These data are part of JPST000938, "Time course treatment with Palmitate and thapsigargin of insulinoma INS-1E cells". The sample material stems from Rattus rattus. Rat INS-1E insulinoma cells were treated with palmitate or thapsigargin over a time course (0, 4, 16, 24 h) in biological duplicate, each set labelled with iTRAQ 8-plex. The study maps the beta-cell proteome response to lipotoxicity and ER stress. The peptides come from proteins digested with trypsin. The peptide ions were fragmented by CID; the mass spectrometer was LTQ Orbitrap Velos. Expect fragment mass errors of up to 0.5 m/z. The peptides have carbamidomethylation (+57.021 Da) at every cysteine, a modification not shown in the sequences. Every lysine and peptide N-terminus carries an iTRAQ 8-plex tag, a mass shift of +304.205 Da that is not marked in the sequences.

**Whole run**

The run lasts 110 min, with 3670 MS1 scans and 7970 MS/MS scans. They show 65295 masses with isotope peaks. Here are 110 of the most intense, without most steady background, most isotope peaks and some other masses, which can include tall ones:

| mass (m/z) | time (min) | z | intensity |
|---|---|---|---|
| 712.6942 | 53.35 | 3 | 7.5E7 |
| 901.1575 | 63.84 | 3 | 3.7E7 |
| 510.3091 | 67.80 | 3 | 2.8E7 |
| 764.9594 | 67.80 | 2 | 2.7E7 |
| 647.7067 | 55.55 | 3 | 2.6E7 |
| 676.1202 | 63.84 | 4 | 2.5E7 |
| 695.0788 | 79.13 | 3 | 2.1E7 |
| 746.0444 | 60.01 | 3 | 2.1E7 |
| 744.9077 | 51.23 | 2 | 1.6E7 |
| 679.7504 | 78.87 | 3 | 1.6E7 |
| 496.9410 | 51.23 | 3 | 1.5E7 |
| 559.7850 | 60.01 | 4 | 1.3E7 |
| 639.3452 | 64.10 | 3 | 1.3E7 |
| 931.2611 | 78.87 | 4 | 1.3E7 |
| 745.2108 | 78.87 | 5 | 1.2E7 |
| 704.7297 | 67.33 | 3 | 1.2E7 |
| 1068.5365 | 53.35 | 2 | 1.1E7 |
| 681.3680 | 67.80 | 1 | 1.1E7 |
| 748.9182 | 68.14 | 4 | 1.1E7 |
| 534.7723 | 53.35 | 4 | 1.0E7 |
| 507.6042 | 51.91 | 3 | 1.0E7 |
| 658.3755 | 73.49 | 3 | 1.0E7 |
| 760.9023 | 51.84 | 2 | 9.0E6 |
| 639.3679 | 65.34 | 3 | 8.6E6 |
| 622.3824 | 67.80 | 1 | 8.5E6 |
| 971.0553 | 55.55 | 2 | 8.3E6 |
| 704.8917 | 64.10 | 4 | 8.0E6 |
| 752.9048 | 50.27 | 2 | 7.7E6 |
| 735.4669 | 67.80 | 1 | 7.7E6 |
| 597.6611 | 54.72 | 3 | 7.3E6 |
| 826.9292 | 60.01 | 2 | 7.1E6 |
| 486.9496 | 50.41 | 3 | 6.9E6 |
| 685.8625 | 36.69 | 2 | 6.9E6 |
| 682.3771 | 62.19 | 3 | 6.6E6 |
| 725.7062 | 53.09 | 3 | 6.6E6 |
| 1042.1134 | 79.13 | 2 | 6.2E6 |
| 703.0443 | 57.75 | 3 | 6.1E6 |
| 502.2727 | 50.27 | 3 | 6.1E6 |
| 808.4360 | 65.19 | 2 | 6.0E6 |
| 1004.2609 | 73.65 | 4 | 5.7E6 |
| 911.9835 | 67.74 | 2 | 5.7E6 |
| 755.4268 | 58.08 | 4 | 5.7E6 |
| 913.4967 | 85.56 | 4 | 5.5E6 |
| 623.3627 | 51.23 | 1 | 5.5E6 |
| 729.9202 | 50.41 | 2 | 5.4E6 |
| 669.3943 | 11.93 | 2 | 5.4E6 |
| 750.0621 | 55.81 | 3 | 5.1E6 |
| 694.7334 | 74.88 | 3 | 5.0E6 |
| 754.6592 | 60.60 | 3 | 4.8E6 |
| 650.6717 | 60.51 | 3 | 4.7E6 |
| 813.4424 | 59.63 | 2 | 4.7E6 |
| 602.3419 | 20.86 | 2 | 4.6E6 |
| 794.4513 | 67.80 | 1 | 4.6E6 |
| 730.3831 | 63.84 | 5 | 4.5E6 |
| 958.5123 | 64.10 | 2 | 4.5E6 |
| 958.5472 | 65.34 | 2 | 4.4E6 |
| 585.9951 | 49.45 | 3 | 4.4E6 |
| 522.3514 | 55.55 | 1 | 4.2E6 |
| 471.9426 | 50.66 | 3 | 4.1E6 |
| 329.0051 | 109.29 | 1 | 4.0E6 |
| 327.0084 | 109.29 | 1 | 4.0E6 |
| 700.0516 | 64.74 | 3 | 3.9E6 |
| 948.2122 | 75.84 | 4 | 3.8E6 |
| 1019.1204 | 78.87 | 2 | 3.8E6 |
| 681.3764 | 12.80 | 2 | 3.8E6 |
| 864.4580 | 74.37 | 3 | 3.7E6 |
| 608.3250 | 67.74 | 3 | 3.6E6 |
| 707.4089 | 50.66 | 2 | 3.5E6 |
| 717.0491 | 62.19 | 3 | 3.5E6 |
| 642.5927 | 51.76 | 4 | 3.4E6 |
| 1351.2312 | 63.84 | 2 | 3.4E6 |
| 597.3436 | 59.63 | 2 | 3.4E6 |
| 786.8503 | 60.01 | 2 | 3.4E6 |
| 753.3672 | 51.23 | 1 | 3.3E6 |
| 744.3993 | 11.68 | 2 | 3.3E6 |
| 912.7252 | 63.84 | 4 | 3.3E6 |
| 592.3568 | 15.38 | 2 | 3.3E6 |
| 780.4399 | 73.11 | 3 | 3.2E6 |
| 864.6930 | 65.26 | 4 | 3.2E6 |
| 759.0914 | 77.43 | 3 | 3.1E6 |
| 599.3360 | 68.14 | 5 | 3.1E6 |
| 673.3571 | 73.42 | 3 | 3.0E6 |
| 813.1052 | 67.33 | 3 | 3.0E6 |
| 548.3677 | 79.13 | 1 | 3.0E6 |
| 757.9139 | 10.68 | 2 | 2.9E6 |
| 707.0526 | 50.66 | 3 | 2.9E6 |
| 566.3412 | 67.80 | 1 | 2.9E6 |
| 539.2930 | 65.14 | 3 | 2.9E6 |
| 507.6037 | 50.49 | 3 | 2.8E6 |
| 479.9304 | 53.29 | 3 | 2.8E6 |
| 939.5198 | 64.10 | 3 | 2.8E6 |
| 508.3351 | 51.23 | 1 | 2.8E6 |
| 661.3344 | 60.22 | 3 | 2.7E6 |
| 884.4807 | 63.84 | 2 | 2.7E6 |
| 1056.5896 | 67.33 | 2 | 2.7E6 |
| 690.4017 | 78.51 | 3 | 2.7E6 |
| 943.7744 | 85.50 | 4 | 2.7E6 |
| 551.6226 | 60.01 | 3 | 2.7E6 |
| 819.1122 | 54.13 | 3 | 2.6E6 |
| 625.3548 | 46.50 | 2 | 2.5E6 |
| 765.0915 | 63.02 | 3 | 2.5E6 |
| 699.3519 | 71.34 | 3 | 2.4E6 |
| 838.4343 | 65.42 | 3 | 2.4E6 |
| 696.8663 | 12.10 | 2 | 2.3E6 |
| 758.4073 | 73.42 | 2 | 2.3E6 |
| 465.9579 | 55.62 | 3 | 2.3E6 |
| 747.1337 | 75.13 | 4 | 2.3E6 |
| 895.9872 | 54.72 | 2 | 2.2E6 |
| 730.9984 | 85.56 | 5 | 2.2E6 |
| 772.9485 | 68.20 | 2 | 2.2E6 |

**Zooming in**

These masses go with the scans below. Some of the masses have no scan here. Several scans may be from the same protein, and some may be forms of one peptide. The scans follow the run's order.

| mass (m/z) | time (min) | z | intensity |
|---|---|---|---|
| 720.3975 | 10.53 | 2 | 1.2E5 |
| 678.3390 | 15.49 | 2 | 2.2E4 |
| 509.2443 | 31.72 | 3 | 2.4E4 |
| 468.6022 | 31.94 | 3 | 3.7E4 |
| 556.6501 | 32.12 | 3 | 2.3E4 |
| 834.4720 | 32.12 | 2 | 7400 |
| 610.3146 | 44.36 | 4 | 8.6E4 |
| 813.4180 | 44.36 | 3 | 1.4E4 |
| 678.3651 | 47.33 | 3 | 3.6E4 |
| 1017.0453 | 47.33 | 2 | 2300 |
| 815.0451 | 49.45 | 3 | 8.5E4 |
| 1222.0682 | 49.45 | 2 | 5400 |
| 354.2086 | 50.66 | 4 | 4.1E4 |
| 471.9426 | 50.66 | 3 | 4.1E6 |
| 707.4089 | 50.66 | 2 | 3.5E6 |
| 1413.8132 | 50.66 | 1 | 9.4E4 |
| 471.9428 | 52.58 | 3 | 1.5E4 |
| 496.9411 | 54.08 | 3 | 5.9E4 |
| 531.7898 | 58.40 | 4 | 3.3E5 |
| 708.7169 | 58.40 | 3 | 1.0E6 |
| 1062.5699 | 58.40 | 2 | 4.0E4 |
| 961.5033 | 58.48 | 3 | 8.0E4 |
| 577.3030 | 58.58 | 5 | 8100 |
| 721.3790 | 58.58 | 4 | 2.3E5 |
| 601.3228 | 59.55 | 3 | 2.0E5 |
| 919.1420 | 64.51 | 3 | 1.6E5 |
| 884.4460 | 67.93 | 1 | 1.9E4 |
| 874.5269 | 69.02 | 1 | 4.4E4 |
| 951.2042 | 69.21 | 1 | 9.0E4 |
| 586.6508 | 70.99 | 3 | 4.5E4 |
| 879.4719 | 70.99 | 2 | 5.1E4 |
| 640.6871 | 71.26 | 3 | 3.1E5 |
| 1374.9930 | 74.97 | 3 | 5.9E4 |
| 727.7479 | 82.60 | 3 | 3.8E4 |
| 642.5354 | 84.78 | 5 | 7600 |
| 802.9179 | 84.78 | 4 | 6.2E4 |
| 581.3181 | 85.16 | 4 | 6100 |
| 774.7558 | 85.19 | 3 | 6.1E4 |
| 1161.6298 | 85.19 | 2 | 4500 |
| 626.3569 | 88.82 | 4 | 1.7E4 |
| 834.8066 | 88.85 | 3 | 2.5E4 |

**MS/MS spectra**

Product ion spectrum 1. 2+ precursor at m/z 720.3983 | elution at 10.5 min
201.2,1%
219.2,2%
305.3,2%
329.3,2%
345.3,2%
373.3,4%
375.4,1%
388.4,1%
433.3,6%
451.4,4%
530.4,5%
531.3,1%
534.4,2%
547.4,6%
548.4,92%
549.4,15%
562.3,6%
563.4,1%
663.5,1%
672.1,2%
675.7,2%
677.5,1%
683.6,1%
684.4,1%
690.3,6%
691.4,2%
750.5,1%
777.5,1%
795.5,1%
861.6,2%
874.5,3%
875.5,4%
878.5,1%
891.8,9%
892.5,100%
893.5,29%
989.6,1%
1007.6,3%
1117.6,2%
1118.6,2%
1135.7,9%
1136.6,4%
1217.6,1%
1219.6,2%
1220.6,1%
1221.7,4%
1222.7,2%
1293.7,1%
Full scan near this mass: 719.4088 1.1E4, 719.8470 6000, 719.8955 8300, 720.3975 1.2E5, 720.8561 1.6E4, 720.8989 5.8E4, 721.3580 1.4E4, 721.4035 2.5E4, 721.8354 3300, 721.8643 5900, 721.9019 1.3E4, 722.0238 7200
Peak identities:
  451.4 y1
  530.4 y2-18
  548.4 y2
  549.4 y2 13C
  562.3 b2
  563.4 b2 13C
  663.5 y3
  874.5 b5-18
  875.5 b5-17
  892.5 b5
  893.5 b5 13C
  1007.6 y6
Matches:
1. QEQSDPK | 99%

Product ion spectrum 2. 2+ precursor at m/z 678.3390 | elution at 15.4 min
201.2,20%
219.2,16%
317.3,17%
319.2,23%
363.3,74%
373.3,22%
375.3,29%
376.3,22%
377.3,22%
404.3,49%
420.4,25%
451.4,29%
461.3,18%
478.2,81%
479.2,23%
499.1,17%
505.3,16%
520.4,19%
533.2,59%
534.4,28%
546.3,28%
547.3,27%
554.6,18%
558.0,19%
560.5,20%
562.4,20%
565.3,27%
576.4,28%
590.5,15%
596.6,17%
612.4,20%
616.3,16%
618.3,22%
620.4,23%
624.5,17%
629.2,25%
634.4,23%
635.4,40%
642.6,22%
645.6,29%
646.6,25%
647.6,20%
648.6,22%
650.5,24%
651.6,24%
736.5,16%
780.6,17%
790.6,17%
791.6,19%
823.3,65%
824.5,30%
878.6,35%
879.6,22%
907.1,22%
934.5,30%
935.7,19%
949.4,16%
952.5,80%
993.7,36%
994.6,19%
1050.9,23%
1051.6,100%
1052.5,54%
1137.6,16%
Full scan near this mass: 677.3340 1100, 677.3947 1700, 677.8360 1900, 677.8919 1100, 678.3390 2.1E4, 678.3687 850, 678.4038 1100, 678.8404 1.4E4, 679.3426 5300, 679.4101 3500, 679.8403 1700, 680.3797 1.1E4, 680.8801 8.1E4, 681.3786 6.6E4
Peak identities: none
Matches: no confident match

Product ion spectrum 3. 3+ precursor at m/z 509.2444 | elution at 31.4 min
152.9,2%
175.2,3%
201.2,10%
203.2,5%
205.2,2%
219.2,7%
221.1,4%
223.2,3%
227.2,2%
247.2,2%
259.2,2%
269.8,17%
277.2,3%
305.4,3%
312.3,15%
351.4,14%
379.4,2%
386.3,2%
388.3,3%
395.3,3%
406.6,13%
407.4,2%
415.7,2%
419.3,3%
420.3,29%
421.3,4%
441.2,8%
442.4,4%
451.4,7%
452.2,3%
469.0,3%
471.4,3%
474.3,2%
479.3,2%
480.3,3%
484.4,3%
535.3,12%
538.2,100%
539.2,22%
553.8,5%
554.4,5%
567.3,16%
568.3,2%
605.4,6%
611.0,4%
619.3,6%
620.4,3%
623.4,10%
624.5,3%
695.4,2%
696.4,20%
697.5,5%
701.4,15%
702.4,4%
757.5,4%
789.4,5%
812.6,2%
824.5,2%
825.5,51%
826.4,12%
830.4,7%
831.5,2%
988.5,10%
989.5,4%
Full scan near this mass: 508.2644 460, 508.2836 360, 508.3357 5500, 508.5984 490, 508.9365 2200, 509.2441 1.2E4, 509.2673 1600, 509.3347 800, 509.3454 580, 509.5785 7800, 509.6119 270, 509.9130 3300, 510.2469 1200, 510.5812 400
Peak identities:
  175.2 y1
  221.1 y3(2+)
  269.8 y4(2+)
  312.3 y2
  351.4 y5(2+)
  420.3 b1
  421.3 b1 13C
  441.2 y3
  480.3 y7(2+)
  538.2 y4
  539.2 y4 13C
  553.8 y8(2+)
  567.3 b2
  568.3 b2 13C
  696.4 b3
  697.5 b3 13C
  701.4 y5
  702.4 y5 13C
  825.5 b4
  826.4 b4 13C
  830.4 y6
  831.5 y6 13C
  988.5 b5
  989.5 b5 13C
Matches:
1. DFEEYPEHR | 99%

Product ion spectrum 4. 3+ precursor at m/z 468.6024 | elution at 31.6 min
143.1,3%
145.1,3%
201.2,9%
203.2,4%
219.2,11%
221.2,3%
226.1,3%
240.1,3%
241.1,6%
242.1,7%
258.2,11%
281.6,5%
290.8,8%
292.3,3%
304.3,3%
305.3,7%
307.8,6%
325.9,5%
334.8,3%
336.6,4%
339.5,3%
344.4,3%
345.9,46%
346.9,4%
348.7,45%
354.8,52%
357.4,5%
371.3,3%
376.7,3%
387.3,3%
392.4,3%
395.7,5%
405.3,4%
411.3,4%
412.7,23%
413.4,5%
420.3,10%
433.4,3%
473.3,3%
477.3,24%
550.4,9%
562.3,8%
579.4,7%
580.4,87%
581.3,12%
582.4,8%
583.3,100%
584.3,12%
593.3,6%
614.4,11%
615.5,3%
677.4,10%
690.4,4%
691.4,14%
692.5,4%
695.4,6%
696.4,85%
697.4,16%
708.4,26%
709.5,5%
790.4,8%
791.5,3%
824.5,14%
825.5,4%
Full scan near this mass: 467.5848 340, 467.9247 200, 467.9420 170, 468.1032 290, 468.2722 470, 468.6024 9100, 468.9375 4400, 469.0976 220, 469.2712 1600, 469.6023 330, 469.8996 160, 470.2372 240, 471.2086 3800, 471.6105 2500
Peak identities: none
Matches: unassigned

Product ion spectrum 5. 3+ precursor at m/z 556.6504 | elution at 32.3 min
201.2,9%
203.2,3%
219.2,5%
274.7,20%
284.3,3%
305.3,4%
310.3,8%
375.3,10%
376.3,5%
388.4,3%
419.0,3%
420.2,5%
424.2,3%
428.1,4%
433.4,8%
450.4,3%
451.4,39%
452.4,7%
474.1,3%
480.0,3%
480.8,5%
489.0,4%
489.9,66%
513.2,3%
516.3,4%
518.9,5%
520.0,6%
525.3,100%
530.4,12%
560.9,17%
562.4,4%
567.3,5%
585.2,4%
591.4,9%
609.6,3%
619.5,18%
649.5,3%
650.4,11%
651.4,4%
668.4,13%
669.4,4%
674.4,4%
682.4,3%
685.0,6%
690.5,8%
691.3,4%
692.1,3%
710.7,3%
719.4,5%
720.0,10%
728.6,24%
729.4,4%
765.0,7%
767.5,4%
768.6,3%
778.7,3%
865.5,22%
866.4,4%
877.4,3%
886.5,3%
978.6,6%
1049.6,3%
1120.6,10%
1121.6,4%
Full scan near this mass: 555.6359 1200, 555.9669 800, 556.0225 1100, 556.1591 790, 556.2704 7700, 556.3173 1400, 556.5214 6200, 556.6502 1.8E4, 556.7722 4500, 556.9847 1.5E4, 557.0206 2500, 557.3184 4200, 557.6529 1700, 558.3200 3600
Peak identities:
  274.7 y2(2+)
  310.3 y3(2+)
  451.4 y1
  452.4 y1 13C
  480.8 b7-18(2+)
  489.9 b7(2+)
  516.3 b8-18(2+)
  525.3 b8(2+)
  530.4 y2-18
  560.9 b9(2+)
  619.5 y3
  690.5 y4
  691.3 y4 13C
  865.5 b6
  866.4 b6 13C
  978.6 b7
  1049.6 b8
  1120.6 b9
  1121.6 b9 13C
Matches:
1. AGSDTELAAPK | 99%

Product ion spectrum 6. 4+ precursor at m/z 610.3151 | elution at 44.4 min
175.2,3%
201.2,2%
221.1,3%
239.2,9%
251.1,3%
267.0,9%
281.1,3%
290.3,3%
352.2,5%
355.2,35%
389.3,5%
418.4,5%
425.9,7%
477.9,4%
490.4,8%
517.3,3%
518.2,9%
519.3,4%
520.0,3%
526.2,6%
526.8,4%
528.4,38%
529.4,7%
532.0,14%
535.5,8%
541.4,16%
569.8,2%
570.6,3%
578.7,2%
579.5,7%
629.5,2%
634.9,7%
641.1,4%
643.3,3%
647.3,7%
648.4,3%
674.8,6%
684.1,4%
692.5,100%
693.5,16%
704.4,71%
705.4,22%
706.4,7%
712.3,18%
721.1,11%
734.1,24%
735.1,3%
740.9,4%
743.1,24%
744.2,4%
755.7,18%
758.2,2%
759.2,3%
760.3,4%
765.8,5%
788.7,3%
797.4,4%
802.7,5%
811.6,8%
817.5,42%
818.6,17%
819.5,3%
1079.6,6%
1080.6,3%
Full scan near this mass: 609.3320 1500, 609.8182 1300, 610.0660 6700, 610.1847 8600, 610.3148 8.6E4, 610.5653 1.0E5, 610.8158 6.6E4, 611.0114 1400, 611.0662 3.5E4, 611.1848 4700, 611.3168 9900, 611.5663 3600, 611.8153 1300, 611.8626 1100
Peak identities:
  175.2 y1
  290.3 y2
  389.3 y3
  418.4 b1
  477.9 y8(2+)
  518.2 y4
  519.3 y4 13C
  528.4 y9(2+)
  541.4 b8(3+)
  647.3 y5
  648.4 y5 13C
  692.5 b6(2+)
  704.4 y6
  705.4 y6 13C
  734.1 b7-18(2+)
  743.1 b7(2+)
  755.7 b14(3+)
  811.6 b8(2+)
  817.5 y7
  818.6 y7 13C
Matches:
1. LKECEDTHLGEEVDR | 99%

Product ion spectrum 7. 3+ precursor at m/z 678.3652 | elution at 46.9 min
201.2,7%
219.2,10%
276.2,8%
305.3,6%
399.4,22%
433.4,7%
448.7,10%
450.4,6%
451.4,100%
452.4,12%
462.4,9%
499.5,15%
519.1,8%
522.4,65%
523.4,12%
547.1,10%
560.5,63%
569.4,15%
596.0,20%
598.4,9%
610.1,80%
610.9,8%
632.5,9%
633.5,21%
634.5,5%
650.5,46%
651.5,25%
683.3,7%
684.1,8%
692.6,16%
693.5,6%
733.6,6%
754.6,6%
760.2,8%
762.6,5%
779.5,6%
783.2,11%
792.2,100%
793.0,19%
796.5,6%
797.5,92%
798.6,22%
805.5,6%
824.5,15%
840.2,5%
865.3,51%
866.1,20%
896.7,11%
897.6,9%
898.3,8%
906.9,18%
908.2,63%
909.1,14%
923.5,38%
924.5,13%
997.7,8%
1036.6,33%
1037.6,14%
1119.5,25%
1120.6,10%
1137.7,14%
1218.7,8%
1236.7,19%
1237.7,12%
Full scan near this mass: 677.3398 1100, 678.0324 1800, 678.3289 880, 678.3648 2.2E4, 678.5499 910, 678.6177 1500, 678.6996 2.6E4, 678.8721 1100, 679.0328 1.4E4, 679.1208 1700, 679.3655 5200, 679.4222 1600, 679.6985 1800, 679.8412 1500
Peak identities:
  399.4 y4(2+)
  451.4 y1
  452.4 y1 13C
  499.5 y6(2+)
  519.1 b6(2+)
  522.4 y2
  523.4 y2 13C
  547.1 y7-18(2+)
  560.5 b7-18(2+)
  569.4 b7(2+)
  610.1 b8-18(2+)
  632.5 y3-18
  633.5 y3-17
  634.5 y3-17 13C
  650.5 y3
  651.5 y3 13C
  692.6 b9(2+)
  779.5 y4-18
  792.2 b11(2+)
  796.5 a4
  797.5 y4
  798.6 y4 13C
  824.5 b4
  896.7 y5
  923.5 b5
  924.5 b5 13C
  997.7 y6
  1036.6 b6
  1037.6 b6 13C
  1137.7 b7
  1218.7 b8-18
  1236.7 b8
  1237.7 b8 13C
Matches:
1. QM(ox)EDVLTVM(ox)QAK | 99%

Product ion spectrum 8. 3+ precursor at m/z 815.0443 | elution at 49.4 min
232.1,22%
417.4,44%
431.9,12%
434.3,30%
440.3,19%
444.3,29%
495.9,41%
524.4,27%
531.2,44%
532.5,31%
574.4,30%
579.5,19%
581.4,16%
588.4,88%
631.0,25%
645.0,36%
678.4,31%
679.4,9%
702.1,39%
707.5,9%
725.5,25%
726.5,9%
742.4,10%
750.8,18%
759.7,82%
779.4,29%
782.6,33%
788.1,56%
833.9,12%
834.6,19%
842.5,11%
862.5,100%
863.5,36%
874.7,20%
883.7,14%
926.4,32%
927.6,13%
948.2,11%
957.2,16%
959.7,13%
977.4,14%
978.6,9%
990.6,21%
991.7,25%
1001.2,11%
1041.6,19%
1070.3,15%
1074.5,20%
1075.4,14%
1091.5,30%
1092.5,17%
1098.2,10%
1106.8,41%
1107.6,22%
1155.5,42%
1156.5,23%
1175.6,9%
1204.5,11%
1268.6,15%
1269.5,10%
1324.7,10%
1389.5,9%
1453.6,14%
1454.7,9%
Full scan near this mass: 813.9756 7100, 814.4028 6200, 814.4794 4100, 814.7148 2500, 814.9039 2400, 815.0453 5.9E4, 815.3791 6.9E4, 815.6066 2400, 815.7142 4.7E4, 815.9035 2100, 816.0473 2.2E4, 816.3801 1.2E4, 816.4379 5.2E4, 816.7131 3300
Peak identities:
  232.1 y2
  431.9 b5(2+)
  434.3 b1
  444.3 y4
  495.9 b6(2+)
  524.4 b7(2+)
  531.2 y5
  581.4 b2
  588.4 b8(2+)
  645.0 b9(2+)
  678.4 y6
  679.4 y6 13C
  702.1 b10(2+)
  707.5 b4-18
  725.5 b4
  726.5 b4 13C
  759.7 b11(2+)
  779.4 y7
  862.5 b5
  863.5 b5 13C
  874.7 b13-18(2+)
  883.7 b13(2+)
  926.4 y8
  927.6 y8 13C
  948.2 b14-18(2+)
  957.2 b14(2+)
  990.6 b6
  1041.6 y9
  1106.8 b17(2+)
  1155.5 y10
  1156.5 y10 13C
  1175.6 b8
  1268.6 y11
  1269.5 y11 13C
  1453.6 y13
  1454.7 y13 13C
Matches:
1. EFSGHQGQINDM(ox)TFSPDGR | 99%

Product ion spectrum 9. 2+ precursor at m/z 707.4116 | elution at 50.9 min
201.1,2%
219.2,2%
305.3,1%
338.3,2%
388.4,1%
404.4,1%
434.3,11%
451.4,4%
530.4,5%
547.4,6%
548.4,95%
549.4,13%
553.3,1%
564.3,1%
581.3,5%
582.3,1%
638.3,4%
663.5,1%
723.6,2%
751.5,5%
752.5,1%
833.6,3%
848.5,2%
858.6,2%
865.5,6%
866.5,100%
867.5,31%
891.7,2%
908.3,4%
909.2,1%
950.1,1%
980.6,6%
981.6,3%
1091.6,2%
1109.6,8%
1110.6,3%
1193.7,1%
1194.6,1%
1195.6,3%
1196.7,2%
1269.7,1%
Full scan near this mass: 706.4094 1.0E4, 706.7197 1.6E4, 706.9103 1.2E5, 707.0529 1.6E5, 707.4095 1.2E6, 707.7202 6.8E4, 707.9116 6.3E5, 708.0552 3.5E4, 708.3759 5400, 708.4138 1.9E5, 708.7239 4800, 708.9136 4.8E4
Peak identities:
  434.3 b1
  451.4 y1
  530.4 y2-18
  548.4 y2
  549.4 y2 13C
  581.3 b2
  582.3 b2 13C
  638.3 b3
  663.5 y3
  751.5 b4
  752.5 b4 13C
  833.6 y5
  848.5 b5-18
  866.5 b5
  867.5 b5 13C
  980.6 y6
  981.6 y6 13C
Matches:
1. EFGIDPK | 99%

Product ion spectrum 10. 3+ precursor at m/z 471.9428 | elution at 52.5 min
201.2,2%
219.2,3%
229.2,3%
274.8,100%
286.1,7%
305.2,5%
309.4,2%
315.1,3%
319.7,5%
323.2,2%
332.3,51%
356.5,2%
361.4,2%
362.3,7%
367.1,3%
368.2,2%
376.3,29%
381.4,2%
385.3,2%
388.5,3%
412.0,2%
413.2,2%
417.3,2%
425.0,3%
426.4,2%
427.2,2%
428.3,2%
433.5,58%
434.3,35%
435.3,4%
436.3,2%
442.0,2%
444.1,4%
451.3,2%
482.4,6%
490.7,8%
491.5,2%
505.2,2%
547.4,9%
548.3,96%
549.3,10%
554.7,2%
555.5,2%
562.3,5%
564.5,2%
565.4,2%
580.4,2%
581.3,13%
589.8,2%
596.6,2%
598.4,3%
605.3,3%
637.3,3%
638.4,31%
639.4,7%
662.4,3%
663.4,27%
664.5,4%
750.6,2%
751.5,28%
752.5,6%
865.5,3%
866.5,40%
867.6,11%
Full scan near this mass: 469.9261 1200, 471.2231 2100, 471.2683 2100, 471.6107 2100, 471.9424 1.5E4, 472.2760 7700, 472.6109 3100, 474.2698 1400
The same neutral mass as scan 9, in a different charge state, but 2 min later. Shared peaks include that scan's b2, b3, b4, b5, y1, y2 and y3.
Peak identities:
  274.8 y2(2+)
  332.3 y3(2+)
  376.3 b4(2+)
  417.3 y5(2+)
  433.5 b5(2+) or y1-18
  451.3 y1
  548.3 y2
  549.3 y2 13C
  581.3 b2
  638.4 b3
  639.4 b3 13C
  663.4 y3
  664.5 y3 13C
  751.5 b4
  752.5 b4 13C
  866.5 b5
  867.6 b5 13C
Matches:
1. EFGIDPK | 99%

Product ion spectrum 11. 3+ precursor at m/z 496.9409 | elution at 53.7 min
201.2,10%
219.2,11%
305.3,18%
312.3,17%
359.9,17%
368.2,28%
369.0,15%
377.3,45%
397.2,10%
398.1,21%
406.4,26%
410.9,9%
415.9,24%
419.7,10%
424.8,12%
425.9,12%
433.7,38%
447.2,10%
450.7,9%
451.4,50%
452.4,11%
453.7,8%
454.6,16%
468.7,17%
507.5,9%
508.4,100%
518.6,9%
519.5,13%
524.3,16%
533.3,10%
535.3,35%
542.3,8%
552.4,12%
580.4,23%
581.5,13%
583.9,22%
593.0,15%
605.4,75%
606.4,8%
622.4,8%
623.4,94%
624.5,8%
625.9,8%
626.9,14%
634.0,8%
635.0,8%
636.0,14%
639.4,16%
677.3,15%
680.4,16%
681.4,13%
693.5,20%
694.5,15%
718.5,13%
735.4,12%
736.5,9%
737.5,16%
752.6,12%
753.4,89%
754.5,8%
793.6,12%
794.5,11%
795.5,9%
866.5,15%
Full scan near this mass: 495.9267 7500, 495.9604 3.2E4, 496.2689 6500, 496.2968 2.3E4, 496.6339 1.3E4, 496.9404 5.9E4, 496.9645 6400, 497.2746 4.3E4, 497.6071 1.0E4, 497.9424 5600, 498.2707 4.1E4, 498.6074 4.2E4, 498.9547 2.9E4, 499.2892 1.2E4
Peak identities:
  377.3 b4(2+)
  433.7 b5(2+)
  451.4 y1
  508.4 y2
  519.5 y7(2+)
  535.3 b2-18
  605.4 y3-18
  606.4 y3-18 13C
  623.4 y3
  624.5 y3 13C
  753.4 b4
  754.5 b4 13C
  866.5 b5
Matches:
1. M(ox)TISP(ox)DGK | 90%

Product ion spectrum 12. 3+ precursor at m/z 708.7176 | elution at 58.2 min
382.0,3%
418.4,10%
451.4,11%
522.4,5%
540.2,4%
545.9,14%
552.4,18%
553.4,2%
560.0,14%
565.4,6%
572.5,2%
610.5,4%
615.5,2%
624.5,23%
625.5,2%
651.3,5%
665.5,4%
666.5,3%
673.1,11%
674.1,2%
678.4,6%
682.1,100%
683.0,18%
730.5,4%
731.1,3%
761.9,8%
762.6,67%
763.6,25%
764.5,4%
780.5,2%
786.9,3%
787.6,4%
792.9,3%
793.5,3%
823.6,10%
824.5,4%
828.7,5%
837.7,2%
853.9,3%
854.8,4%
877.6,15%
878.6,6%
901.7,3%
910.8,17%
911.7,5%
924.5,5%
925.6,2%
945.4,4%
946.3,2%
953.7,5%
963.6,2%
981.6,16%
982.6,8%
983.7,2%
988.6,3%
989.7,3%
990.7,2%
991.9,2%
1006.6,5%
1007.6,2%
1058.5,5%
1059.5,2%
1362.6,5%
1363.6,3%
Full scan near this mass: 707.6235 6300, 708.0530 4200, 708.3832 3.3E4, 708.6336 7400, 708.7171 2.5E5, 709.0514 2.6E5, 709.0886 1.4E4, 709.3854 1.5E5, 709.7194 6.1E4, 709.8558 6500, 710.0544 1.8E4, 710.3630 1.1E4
Peak identities:
  418.4 b1
  451.4 y1
  552.4 y2
  553.4 y2 13C
  560.0 b7(2+)
  565.4 b2
  572.5 y7(2+)
  624.5 b8(2+)
  665.5 y3
  673.1 b9-18(2+)
  682.1 b9(2+)
  730.5 b10(2+)
  762.6 y4
  763.6 y4 13C
  780.5 y11(2+)
  823.6 b4
  824.5 b4 13C
  837.7 b12(2+)
  877.6 y5
  878.6 y5 13C
  924.5 b5
  925.6 b5 13C
  963.6 b6-18
  981.6 b6
  982.6 b6 13C
  1006.6 y6
  1007.6 y6 13C
Matches:
1. LFEETGHEDPITK | 99%

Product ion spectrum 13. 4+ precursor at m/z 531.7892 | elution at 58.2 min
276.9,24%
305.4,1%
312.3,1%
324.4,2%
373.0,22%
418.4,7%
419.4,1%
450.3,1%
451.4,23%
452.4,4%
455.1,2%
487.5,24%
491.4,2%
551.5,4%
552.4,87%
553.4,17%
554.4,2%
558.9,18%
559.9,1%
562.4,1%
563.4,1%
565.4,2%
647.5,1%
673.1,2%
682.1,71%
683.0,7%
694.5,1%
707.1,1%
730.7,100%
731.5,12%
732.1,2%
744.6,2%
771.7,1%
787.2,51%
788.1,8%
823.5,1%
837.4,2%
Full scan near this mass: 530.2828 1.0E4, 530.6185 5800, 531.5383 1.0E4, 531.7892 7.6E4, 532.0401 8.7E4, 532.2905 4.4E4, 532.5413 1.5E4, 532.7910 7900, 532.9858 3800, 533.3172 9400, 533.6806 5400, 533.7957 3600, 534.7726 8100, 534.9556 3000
The same neutral mass as scan 12, at another charge and at about the same time. Shared peaks include that scan's b1, b9(2+), b10(2+), y1 and y2.
Peak identities:
  276.9 y2(2+)
  418.4 b1
  419.4 b1 13C
  451.4 y1
  452.4 y1 13C
  552.4 y2
  553.4 y2 13C
  682.1 b9(2+)
  730.7 b10(2+)
  787.2 b11(2+)
Matches:
1. LFEETGHEDPITK | 99%

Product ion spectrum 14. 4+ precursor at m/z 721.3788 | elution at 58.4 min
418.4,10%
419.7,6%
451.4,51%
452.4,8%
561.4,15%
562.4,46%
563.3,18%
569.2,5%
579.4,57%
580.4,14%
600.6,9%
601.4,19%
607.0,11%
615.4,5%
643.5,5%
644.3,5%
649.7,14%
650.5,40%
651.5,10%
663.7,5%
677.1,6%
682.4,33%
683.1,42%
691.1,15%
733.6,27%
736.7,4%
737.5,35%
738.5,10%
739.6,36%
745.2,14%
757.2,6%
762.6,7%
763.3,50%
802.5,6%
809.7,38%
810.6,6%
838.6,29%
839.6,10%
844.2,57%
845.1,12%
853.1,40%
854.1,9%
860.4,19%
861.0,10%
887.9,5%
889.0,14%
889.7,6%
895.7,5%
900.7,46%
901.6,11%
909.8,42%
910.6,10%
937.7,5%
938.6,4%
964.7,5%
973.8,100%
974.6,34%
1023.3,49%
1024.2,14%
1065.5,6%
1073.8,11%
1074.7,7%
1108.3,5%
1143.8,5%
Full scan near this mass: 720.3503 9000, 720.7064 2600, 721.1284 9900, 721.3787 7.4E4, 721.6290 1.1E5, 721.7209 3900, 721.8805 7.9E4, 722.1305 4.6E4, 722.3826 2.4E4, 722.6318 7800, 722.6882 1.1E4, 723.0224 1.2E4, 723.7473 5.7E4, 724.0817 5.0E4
Peak identities:
  418.4 b1
  451.4 y1
  452.4 y1 13C
  561.4 y2-18
  579.4 y2
  580.4 y2 13C
  650.5 y3
  651.5 y3 13C
  737.5 y4
  738.5 y4 13C
  745.2 b10(2+)
  809.7 b11(2+)
  838.6 y5
  839.6 y5 13C
  844.2 b12-18(2+)
  853.1 b12(2+)
  900.7 b13-18(2+)
  909.8 b13(2+)
  937.7 y6
  964.7 b14-18(2+)
  973.8 b14(2+)
  1023.3 b15(2+)
  1073.8 b16(2+)
  1108.3 b17-18(2+)
Matches:
1. IPEEVSDHNYESIQVTSAQK | 99%

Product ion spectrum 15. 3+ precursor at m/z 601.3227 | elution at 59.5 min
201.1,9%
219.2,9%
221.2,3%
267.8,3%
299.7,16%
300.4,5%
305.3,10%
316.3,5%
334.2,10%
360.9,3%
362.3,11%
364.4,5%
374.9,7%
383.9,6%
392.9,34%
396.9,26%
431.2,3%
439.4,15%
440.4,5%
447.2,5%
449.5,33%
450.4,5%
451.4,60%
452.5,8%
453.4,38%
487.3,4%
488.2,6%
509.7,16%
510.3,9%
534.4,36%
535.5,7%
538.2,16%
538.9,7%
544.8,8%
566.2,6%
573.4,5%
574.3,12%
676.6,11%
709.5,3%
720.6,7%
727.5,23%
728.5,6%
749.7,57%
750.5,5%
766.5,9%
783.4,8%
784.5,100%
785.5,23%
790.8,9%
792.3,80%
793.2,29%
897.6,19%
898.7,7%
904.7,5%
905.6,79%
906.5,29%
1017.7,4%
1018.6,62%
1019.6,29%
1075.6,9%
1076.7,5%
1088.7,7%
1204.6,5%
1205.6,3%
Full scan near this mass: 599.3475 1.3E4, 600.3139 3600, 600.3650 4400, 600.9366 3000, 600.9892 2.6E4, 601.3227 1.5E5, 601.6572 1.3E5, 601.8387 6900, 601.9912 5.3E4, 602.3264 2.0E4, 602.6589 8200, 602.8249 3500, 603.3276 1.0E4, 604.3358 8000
Peak identities:
  299.7 y2(2+)
  362.3 b1
  364.4 y3(2+)
  392.9 y4(2+)
  396.9 b4(2+)
  449.5 y5(2+)
  451.4 y1
  452.5 y1 13C
  453.4 b5(2+)
  509.7 b6(2+)
  538.2 b7(2+)
  574.3 b3
  676.6 b9(2+)
  709.5 y3-18
  727.5 y3
  728.5 y3 13C
  766.5 y4-18
  784.5 y4
  785.5 y4 13C
  897.6 y5
  898.7 y5 13C
  905.6 b5
  906.5 b5 13C
  1018.6 b6
  1019.6 b6 13C
  1075.6 b7
  1076.7 b7 13C
  1204.6 b8
  1205.6 b8 13C
Matches:
1. GPDW(diox)ILGEM(ox)K | 90%

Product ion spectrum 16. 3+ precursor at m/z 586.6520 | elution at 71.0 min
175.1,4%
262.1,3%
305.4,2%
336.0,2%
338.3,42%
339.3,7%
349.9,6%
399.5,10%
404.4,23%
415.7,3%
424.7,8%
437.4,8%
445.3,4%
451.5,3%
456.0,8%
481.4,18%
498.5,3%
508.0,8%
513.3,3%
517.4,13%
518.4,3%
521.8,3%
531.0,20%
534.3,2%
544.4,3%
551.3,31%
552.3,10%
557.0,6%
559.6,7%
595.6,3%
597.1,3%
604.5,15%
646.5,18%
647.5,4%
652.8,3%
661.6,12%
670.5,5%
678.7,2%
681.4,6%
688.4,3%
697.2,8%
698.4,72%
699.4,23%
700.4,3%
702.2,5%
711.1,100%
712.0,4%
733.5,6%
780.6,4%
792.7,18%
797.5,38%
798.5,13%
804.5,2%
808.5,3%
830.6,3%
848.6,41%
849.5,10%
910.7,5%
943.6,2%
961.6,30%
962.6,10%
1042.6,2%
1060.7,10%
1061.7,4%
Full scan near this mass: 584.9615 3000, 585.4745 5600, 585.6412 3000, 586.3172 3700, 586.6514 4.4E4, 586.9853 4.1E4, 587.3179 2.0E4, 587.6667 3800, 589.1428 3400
Peak identities:
  175.1 y1
  338.3 y2
  399.5 y6(2+)
  404.4 b1
  437.4 y3
  456.0 y7(2+)
  481.4 b6(2+)
  513.3 y8(2+)
  517.4 b2
  518.4 b2 13C
  531.0 b7(2+)
  534.3 y4-17
  551.3 y4
  552.3 y4 13C
  557.0 y9(2+)
  604.5 b8(2+)
  646.5 b3
  647.5 b3 13C
  661.6 b9(2+)
  681.4 y5-17
  698.4 y5
  699.4 y5 13C
  711.1 b10(2+)
  733.5 b4
  792.7 b11(2+)
  797.5 y6
  798.5 y6 13C
  830.6 b5-18
  848.6 b5
  849.5 b5 13C
  910.7 y7
  943.6 b6-18
  961.6 b6
  962.6 b6 13C
  1060.7 b7
  1061.7 b7 13C
Matches:
1. VLESDLVM(ox)NVYR | 99%

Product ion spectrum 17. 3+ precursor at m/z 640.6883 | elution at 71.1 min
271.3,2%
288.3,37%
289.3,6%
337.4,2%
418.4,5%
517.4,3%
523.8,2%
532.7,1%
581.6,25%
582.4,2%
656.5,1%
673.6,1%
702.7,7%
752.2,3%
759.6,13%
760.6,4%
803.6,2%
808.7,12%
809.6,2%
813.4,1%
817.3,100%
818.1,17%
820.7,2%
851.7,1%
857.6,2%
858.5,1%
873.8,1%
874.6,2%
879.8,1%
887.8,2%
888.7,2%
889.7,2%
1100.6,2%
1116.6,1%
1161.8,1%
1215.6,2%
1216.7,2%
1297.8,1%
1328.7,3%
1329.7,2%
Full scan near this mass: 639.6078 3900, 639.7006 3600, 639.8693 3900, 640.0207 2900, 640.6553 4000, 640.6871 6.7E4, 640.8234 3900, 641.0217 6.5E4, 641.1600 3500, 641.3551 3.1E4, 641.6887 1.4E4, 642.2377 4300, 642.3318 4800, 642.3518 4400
Peak identities:
  271.3 y2-17
  288.3 y2
  418.4 b1
  523.8 b6(2+)
  581.6 b7(2+)
  673.6 b3
  752.2 y12(2+)
  759.6 y6 or b10(2+)
  808.7 b11-17(2+)
  817.3 b11(2+)
  820.7 b4
  857.6 y7-17
  858.5 y7-17 13C
  874.6 y7
  1100.6 y9
Matches:
1. LVRFPEDLENDIR | 99%

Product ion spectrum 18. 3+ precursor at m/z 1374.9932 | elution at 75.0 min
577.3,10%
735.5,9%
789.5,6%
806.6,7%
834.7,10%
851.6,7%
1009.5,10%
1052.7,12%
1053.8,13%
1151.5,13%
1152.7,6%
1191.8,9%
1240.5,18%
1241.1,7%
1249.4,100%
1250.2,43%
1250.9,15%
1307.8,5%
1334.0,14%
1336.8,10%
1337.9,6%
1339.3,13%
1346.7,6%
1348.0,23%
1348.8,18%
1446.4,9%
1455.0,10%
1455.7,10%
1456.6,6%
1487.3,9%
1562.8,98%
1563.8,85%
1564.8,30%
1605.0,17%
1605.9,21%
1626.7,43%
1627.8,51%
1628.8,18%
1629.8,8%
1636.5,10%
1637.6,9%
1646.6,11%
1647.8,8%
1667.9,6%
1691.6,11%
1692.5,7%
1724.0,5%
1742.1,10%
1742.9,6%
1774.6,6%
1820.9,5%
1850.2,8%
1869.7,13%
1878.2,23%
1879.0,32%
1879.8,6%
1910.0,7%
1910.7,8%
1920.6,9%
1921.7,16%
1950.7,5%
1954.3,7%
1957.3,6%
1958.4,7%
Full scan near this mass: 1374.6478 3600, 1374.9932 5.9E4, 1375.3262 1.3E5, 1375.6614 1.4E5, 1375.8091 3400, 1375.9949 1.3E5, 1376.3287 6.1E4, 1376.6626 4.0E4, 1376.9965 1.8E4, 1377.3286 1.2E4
Peak identities:
  577.3 b3
  735.5 b5
  834.7 b6 or b14(2+)
  1052.7 b7
  1151.5 b8
  1152.7 b8 13C
  1191.8 b21(2+)
  1240.5 b22-18(2+) or b22-17(2+)
  1249.4 b22(2+)
  1307.8 b10
  1336.8 y24(2+)
  1626.7 y14
  1667.9 b14
Matches:
1. GTNTGVW(diox)VGVSGSEASEALSRDPETLLGYSM(ox)VGCQR | 30%
2. GTNTGVW(diox)VGVSGSEASEALSRDP(ox)ETLLGYSMVGCQR | 5%
3. other | 65%
Positional isomers that this scan does not fully resolve.

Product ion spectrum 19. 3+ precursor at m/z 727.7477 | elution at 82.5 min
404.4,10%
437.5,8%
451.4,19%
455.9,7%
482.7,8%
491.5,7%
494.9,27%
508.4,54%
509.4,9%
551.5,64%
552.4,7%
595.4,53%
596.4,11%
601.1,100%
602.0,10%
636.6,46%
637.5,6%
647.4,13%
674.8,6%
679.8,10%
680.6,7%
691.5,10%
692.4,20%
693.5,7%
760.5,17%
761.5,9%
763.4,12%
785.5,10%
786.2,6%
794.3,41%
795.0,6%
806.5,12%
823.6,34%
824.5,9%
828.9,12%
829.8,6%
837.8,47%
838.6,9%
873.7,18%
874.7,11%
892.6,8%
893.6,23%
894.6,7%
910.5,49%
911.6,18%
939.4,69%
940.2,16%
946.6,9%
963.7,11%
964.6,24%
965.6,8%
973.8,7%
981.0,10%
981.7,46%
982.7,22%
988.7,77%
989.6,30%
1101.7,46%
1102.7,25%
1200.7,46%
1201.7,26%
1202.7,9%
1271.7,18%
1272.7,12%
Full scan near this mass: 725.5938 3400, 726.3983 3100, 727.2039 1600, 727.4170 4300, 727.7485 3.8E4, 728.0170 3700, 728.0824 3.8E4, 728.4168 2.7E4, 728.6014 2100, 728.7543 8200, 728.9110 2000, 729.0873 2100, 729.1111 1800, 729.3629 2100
Peak identities:
  404.4 b1
  437.5 b5(2+)
  451.4 y1
  455.9 y6(2+)
  508.4 y2
  509.4 y2 13C
  551.5 b7(2+)
  595.4 y3
  596.4 y3 13C
  601.1 b8(2+)
  636.6 b9(2+)
  647.4 b3
  679.8 b10(2+)
  691.5 y4-18
  692.4 y4-17
  693.5 y4-17 13C
  760.5 b4
  761.5 b4 13C
  794.3 b12(2+)
  806.5 y5-17
  823.6 y5
  824.5 y5 13C
  837.8 b13(2+)
  873.7 b5
  874.7 b5 13C
  892.6 y6-18
  893.6 y6-17
  894.6 y6-17 13C
  910.5 y6
  911.6 y6 13C
  964.6 y7-17
  965.6 y7-17 13C
  981.7 y7
  982.7 y7 13C
  988.7 b6
  989.6 b6 13C
  1101.7 b7
  1102.7 b7 13C
  1200.7 b8
  1201.7 b8 13C
  1271.7 b9
  1272.7 b9 13C
Matches:
1. VNELLDLVASNNSGK | 99%

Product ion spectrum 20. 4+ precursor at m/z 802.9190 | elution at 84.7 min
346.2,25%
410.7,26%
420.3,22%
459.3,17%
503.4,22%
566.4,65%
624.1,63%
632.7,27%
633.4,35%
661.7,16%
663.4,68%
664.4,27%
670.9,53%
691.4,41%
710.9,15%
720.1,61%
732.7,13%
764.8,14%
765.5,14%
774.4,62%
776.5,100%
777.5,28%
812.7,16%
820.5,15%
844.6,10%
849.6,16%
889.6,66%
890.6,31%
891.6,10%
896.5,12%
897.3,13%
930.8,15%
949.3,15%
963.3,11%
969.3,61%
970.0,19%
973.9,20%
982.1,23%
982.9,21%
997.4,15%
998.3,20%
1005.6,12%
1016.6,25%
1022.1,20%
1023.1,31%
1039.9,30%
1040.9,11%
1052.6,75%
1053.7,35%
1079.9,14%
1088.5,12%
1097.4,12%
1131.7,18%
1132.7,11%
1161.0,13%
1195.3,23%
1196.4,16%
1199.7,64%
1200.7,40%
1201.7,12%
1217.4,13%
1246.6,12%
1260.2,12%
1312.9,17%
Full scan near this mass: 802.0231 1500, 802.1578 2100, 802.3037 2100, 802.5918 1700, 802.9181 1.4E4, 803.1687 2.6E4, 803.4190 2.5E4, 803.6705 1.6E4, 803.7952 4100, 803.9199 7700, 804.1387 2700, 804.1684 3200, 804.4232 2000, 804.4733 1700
Peak identities:
  420.3 b1
  459.3 b5(2+)
  503.4 y4
  566.4 b7(2+)
  624.1 b8(2+)
  633.4 b10(3+)
  663.4 y5
  664.4 y5 13C
  670.9 b11(3+)
  691.4 b3
  720.1 b12(3+)
  774.4 b13(3+)
  776.5 y6
  777.5 y6 13C
  820.5 b4
  889.6 y7
  890.6 y7 13C
  930.8 y19(3+)
  949.3 b10(2+)
  982.1 y12(2+)
  1005.6 b11(2+)
  1016.6 b6
  1039.9 y13(2+)
  1052.6 y8
  1053.7 y8 13C
  1097.4 y14(2+)
  1131.7 b7
  1132.7 b7 13C
  1161.0 b13(2+)
  1195.3 y16(2+)
  1199.7 y9
  1200.7 y9 13C
  1217.4 b14(2+)
  1246.6 b8
  1312.9 y10
Matches:
1. DRDEPVDDW(diox)KIFYILCSLQR | 90%

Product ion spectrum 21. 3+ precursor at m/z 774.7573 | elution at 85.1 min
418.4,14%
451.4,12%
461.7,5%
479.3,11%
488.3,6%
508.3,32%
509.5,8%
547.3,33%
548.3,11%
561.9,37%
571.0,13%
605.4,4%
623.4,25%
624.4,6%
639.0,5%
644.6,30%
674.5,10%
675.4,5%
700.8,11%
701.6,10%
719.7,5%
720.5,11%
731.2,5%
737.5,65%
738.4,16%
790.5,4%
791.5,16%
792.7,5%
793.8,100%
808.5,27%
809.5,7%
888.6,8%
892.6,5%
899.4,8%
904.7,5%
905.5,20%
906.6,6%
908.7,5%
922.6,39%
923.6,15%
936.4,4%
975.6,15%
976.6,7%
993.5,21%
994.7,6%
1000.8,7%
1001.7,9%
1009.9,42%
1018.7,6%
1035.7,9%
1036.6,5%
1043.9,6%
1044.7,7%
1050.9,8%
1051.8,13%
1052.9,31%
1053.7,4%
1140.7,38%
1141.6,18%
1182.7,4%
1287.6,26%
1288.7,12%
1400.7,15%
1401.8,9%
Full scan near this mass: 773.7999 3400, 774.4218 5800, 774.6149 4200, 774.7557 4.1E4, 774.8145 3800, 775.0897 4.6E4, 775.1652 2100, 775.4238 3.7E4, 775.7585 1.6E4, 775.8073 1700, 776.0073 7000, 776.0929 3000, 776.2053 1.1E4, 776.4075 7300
Peak identities:
  418.4 b1
  451.4 y1
  461.7 y6(2+)
  508.3 y2
  547.3 b2
  548.3 b2 13C
  561.9 b7-18(2+)
  571.0 b7(2+)
  605.4 y3-18
  623.4 y3
  624.4 y3 13C
  644.6 b8(2+)
  700.8 b9(2+)
  720.5 y4-17
  737.5 y4
  738.4 y4 13C
  790.5 y5-18
  791.5 b4
  792.7 b4 13C
  793.8 b11(2+)
  808.5 y5
  809.5 y5 13C
  888.6 y13(2+)
  892.6 b5
  905.5 y6-17
  906.6 y6-17 13C
  922.6 y6
  923.6 y6 13C
  975.6 b6-18
  976.6 b6-18 13C
  993.5 b6
  994.7 b6 13C
  1018.7 y7-17
  1035.7 y7
  1036.6 y7 13C
  1140.7 b7
  1141.6 b7 13C
  1182.7 y8
  1287.6 b8
  1288.7 b8 13C
  1400.7 b9
  1401.8 b9 13C
Matches:
1. IEPFTTFFLNANDGK | 99%

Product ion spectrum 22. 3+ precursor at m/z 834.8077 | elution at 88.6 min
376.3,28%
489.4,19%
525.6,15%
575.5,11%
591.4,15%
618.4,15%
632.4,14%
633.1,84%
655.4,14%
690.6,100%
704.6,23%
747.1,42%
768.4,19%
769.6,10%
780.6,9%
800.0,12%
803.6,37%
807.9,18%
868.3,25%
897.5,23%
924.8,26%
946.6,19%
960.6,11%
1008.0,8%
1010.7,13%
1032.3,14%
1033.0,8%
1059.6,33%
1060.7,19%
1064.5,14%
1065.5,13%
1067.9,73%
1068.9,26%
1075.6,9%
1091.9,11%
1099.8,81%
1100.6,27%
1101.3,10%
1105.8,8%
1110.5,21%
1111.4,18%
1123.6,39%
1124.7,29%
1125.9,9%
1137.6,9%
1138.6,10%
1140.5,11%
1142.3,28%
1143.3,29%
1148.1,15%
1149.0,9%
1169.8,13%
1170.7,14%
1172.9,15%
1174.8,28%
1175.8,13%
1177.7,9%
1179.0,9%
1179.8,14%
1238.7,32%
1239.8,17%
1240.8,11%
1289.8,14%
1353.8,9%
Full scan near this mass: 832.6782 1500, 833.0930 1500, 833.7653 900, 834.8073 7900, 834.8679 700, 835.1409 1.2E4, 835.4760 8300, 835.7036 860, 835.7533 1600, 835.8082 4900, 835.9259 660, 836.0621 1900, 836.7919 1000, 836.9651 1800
Peak identities:
  376.3 b1
  489.4 b2
  575.5 b5(2+)
  618.4 b3
  633.1 b6(2+)
  655.4 y5
  690.6 b7(2+)
  747.1 b8(2+)
  768.4 y6
  769.6 y6 13C
  803.6 b9(2+)
  868.3 b10(2+)
  897.5 y7
  924.8 b11(2+)
  1010.7 y8
  1064.5 y15(2+)
  1123.6 y9
  1124.7 y9 13C
  1238.7 y10
  1239.8 y10 13C
  1353.8 y11
Matches:
1. AIEKVDDLLELYM(ox)GIR | 99%

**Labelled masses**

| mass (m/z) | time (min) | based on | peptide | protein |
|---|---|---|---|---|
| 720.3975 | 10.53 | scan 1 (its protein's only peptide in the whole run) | QEQSDPK | Prrc2a (rests on one peptide) |
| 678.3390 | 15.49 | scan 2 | unknown | - |
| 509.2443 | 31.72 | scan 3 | DFEEYPEHR | Xpo1 |
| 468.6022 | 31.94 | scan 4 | unknown | - |
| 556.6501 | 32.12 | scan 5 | AGSDTELAAPK | Fasn |
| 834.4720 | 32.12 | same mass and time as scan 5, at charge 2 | AGSDTELAAPK | Fasn |
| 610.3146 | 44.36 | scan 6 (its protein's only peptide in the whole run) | LKECEDTHLGEEVDR | Nrdc (rests on one peptide) |
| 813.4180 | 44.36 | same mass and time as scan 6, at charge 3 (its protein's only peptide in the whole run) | LKECEDTHLGEEVDR | Nrdc (rests on one peptide) |
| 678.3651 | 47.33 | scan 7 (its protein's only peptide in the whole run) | QM(ox)EDVLTVM(ox)QAK | Mis18a (rests on one peptide) |
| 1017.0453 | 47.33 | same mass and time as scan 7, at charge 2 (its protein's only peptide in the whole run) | QM(ox)EDVLTVM(ox)QAK | Mis18a (rests on one peptide) |
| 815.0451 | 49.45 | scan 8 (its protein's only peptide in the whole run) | EFSGHQGQINDM(ox)TFSPDGR | Wdr36 (rests on one peptide) |
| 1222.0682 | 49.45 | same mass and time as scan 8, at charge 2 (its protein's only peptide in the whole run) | EFSGHQGQINDM(ox)TFSPDGR | Wdr36 (rests on one peptide) |
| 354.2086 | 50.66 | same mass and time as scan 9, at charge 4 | EFGIDPK | Gpi |
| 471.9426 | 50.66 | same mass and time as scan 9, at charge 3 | EFGIDPK | Gpi |
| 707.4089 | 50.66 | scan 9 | EFGIDPK | Gpi |
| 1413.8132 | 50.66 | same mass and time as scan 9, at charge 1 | EFGIDPK | Gpi |
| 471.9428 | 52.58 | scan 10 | EFGIDPK | Gpi |
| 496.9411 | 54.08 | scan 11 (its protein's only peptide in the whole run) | M(ox)TISP(ox)DGK | Ceacam18 (rests on one peptide) |
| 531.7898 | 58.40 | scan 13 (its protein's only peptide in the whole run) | LFEETGHEDPITK | Prepl (rests on one peptide) |
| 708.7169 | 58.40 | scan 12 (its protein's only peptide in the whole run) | LFEETGHEDPITK | Prepl (rests on one peptide) |
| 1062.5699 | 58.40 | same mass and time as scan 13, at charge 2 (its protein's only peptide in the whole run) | LFEETGHEDPITK | Prepl (rests on one peptide) |
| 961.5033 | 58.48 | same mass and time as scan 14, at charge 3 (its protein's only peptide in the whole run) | IPEEVSDHNYESIQVTSAQK | Ech1 (rests on one peptide) |
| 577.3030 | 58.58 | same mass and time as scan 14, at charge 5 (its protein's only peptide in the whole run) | IPEEVSDHNYESIQVTSAQK | Ech1 (rests on one peptide) |
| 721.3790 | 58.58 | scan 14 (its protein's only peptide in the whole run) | IPEEVSDHNYESIQVTSAQK | Ech1 (rests on one peptide) |
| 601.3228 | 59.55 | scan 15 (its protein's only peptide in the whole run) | GPDW(diox)ILGEM(ox)K | Ndufv1 (rests on one peptide) |
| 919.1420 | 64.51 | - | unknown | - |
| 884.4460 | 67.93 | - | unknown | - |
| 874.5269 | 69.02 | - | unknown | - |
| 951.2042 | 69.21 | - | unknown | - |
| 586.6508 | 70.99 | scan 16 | VLESDLVM(ox)NVYR | Fasn |
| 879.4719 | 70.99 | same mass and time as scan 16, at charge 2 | VLESDLVM(ox)NVYR | Fasn |
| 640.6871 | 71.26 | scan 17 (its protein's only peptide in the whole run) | LVRFPEDLENDIR | Hat1 (rests on one peptide) |
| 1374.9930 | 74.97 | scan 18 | GTNTGVW(diox)VGVSGSEASEALSRDPETLLGYSM(ox)VGCQR (only a guess) | Fasn, if the peptide is right |
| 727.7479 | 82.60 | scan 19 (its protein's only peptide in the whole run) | VNELLDLVASNNSGK | Lig4 (rests on one peptide) |
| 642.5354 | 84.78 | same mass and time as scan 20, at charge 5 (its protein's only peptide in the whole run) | DRDEPVDDW(diox)KIFYILCSLQR | Fbxo6 (rests on one peptide) |
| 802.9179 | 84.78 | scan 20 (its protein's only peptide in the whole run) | DRDEPVDDW(diox)KIFYILCSLQR | Fbxo6 (rests on one peptide) |
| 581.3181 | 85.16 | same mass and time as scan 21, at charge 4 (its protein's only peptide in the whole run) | IEPFTTFFLNANDGK | Nbea (rests on one peptide) |
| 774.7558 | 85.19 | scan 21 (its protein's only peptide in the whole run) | IEPFTTFFLNANDGK | Nbea (rests on one peptide) |
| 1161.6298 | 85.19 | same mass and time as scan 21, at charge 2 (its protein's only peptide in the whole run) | IEPFTTFFLNANDGK | Nbea (rests on one peptide) |
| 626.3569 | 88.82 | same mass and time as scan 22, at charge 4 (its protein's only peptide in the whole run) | AIEKVDDLLELYM(ox)GIR | Gipc2 (rests on one peptide) |
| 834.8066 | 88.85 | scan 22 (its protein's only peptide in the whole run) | AIEKVDDLLELYM(ox)GIR | Gipc2 (rests on one peptide) |

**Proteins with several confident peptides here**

- Scans 5 and 16: 2 peptides of Fatty acid synthase (Fasn, P12785, Rattus norvegicus). These scans cover residues 1489-1500 and 2189-2199 of its 2505 residues. Scan 18 may belong here too.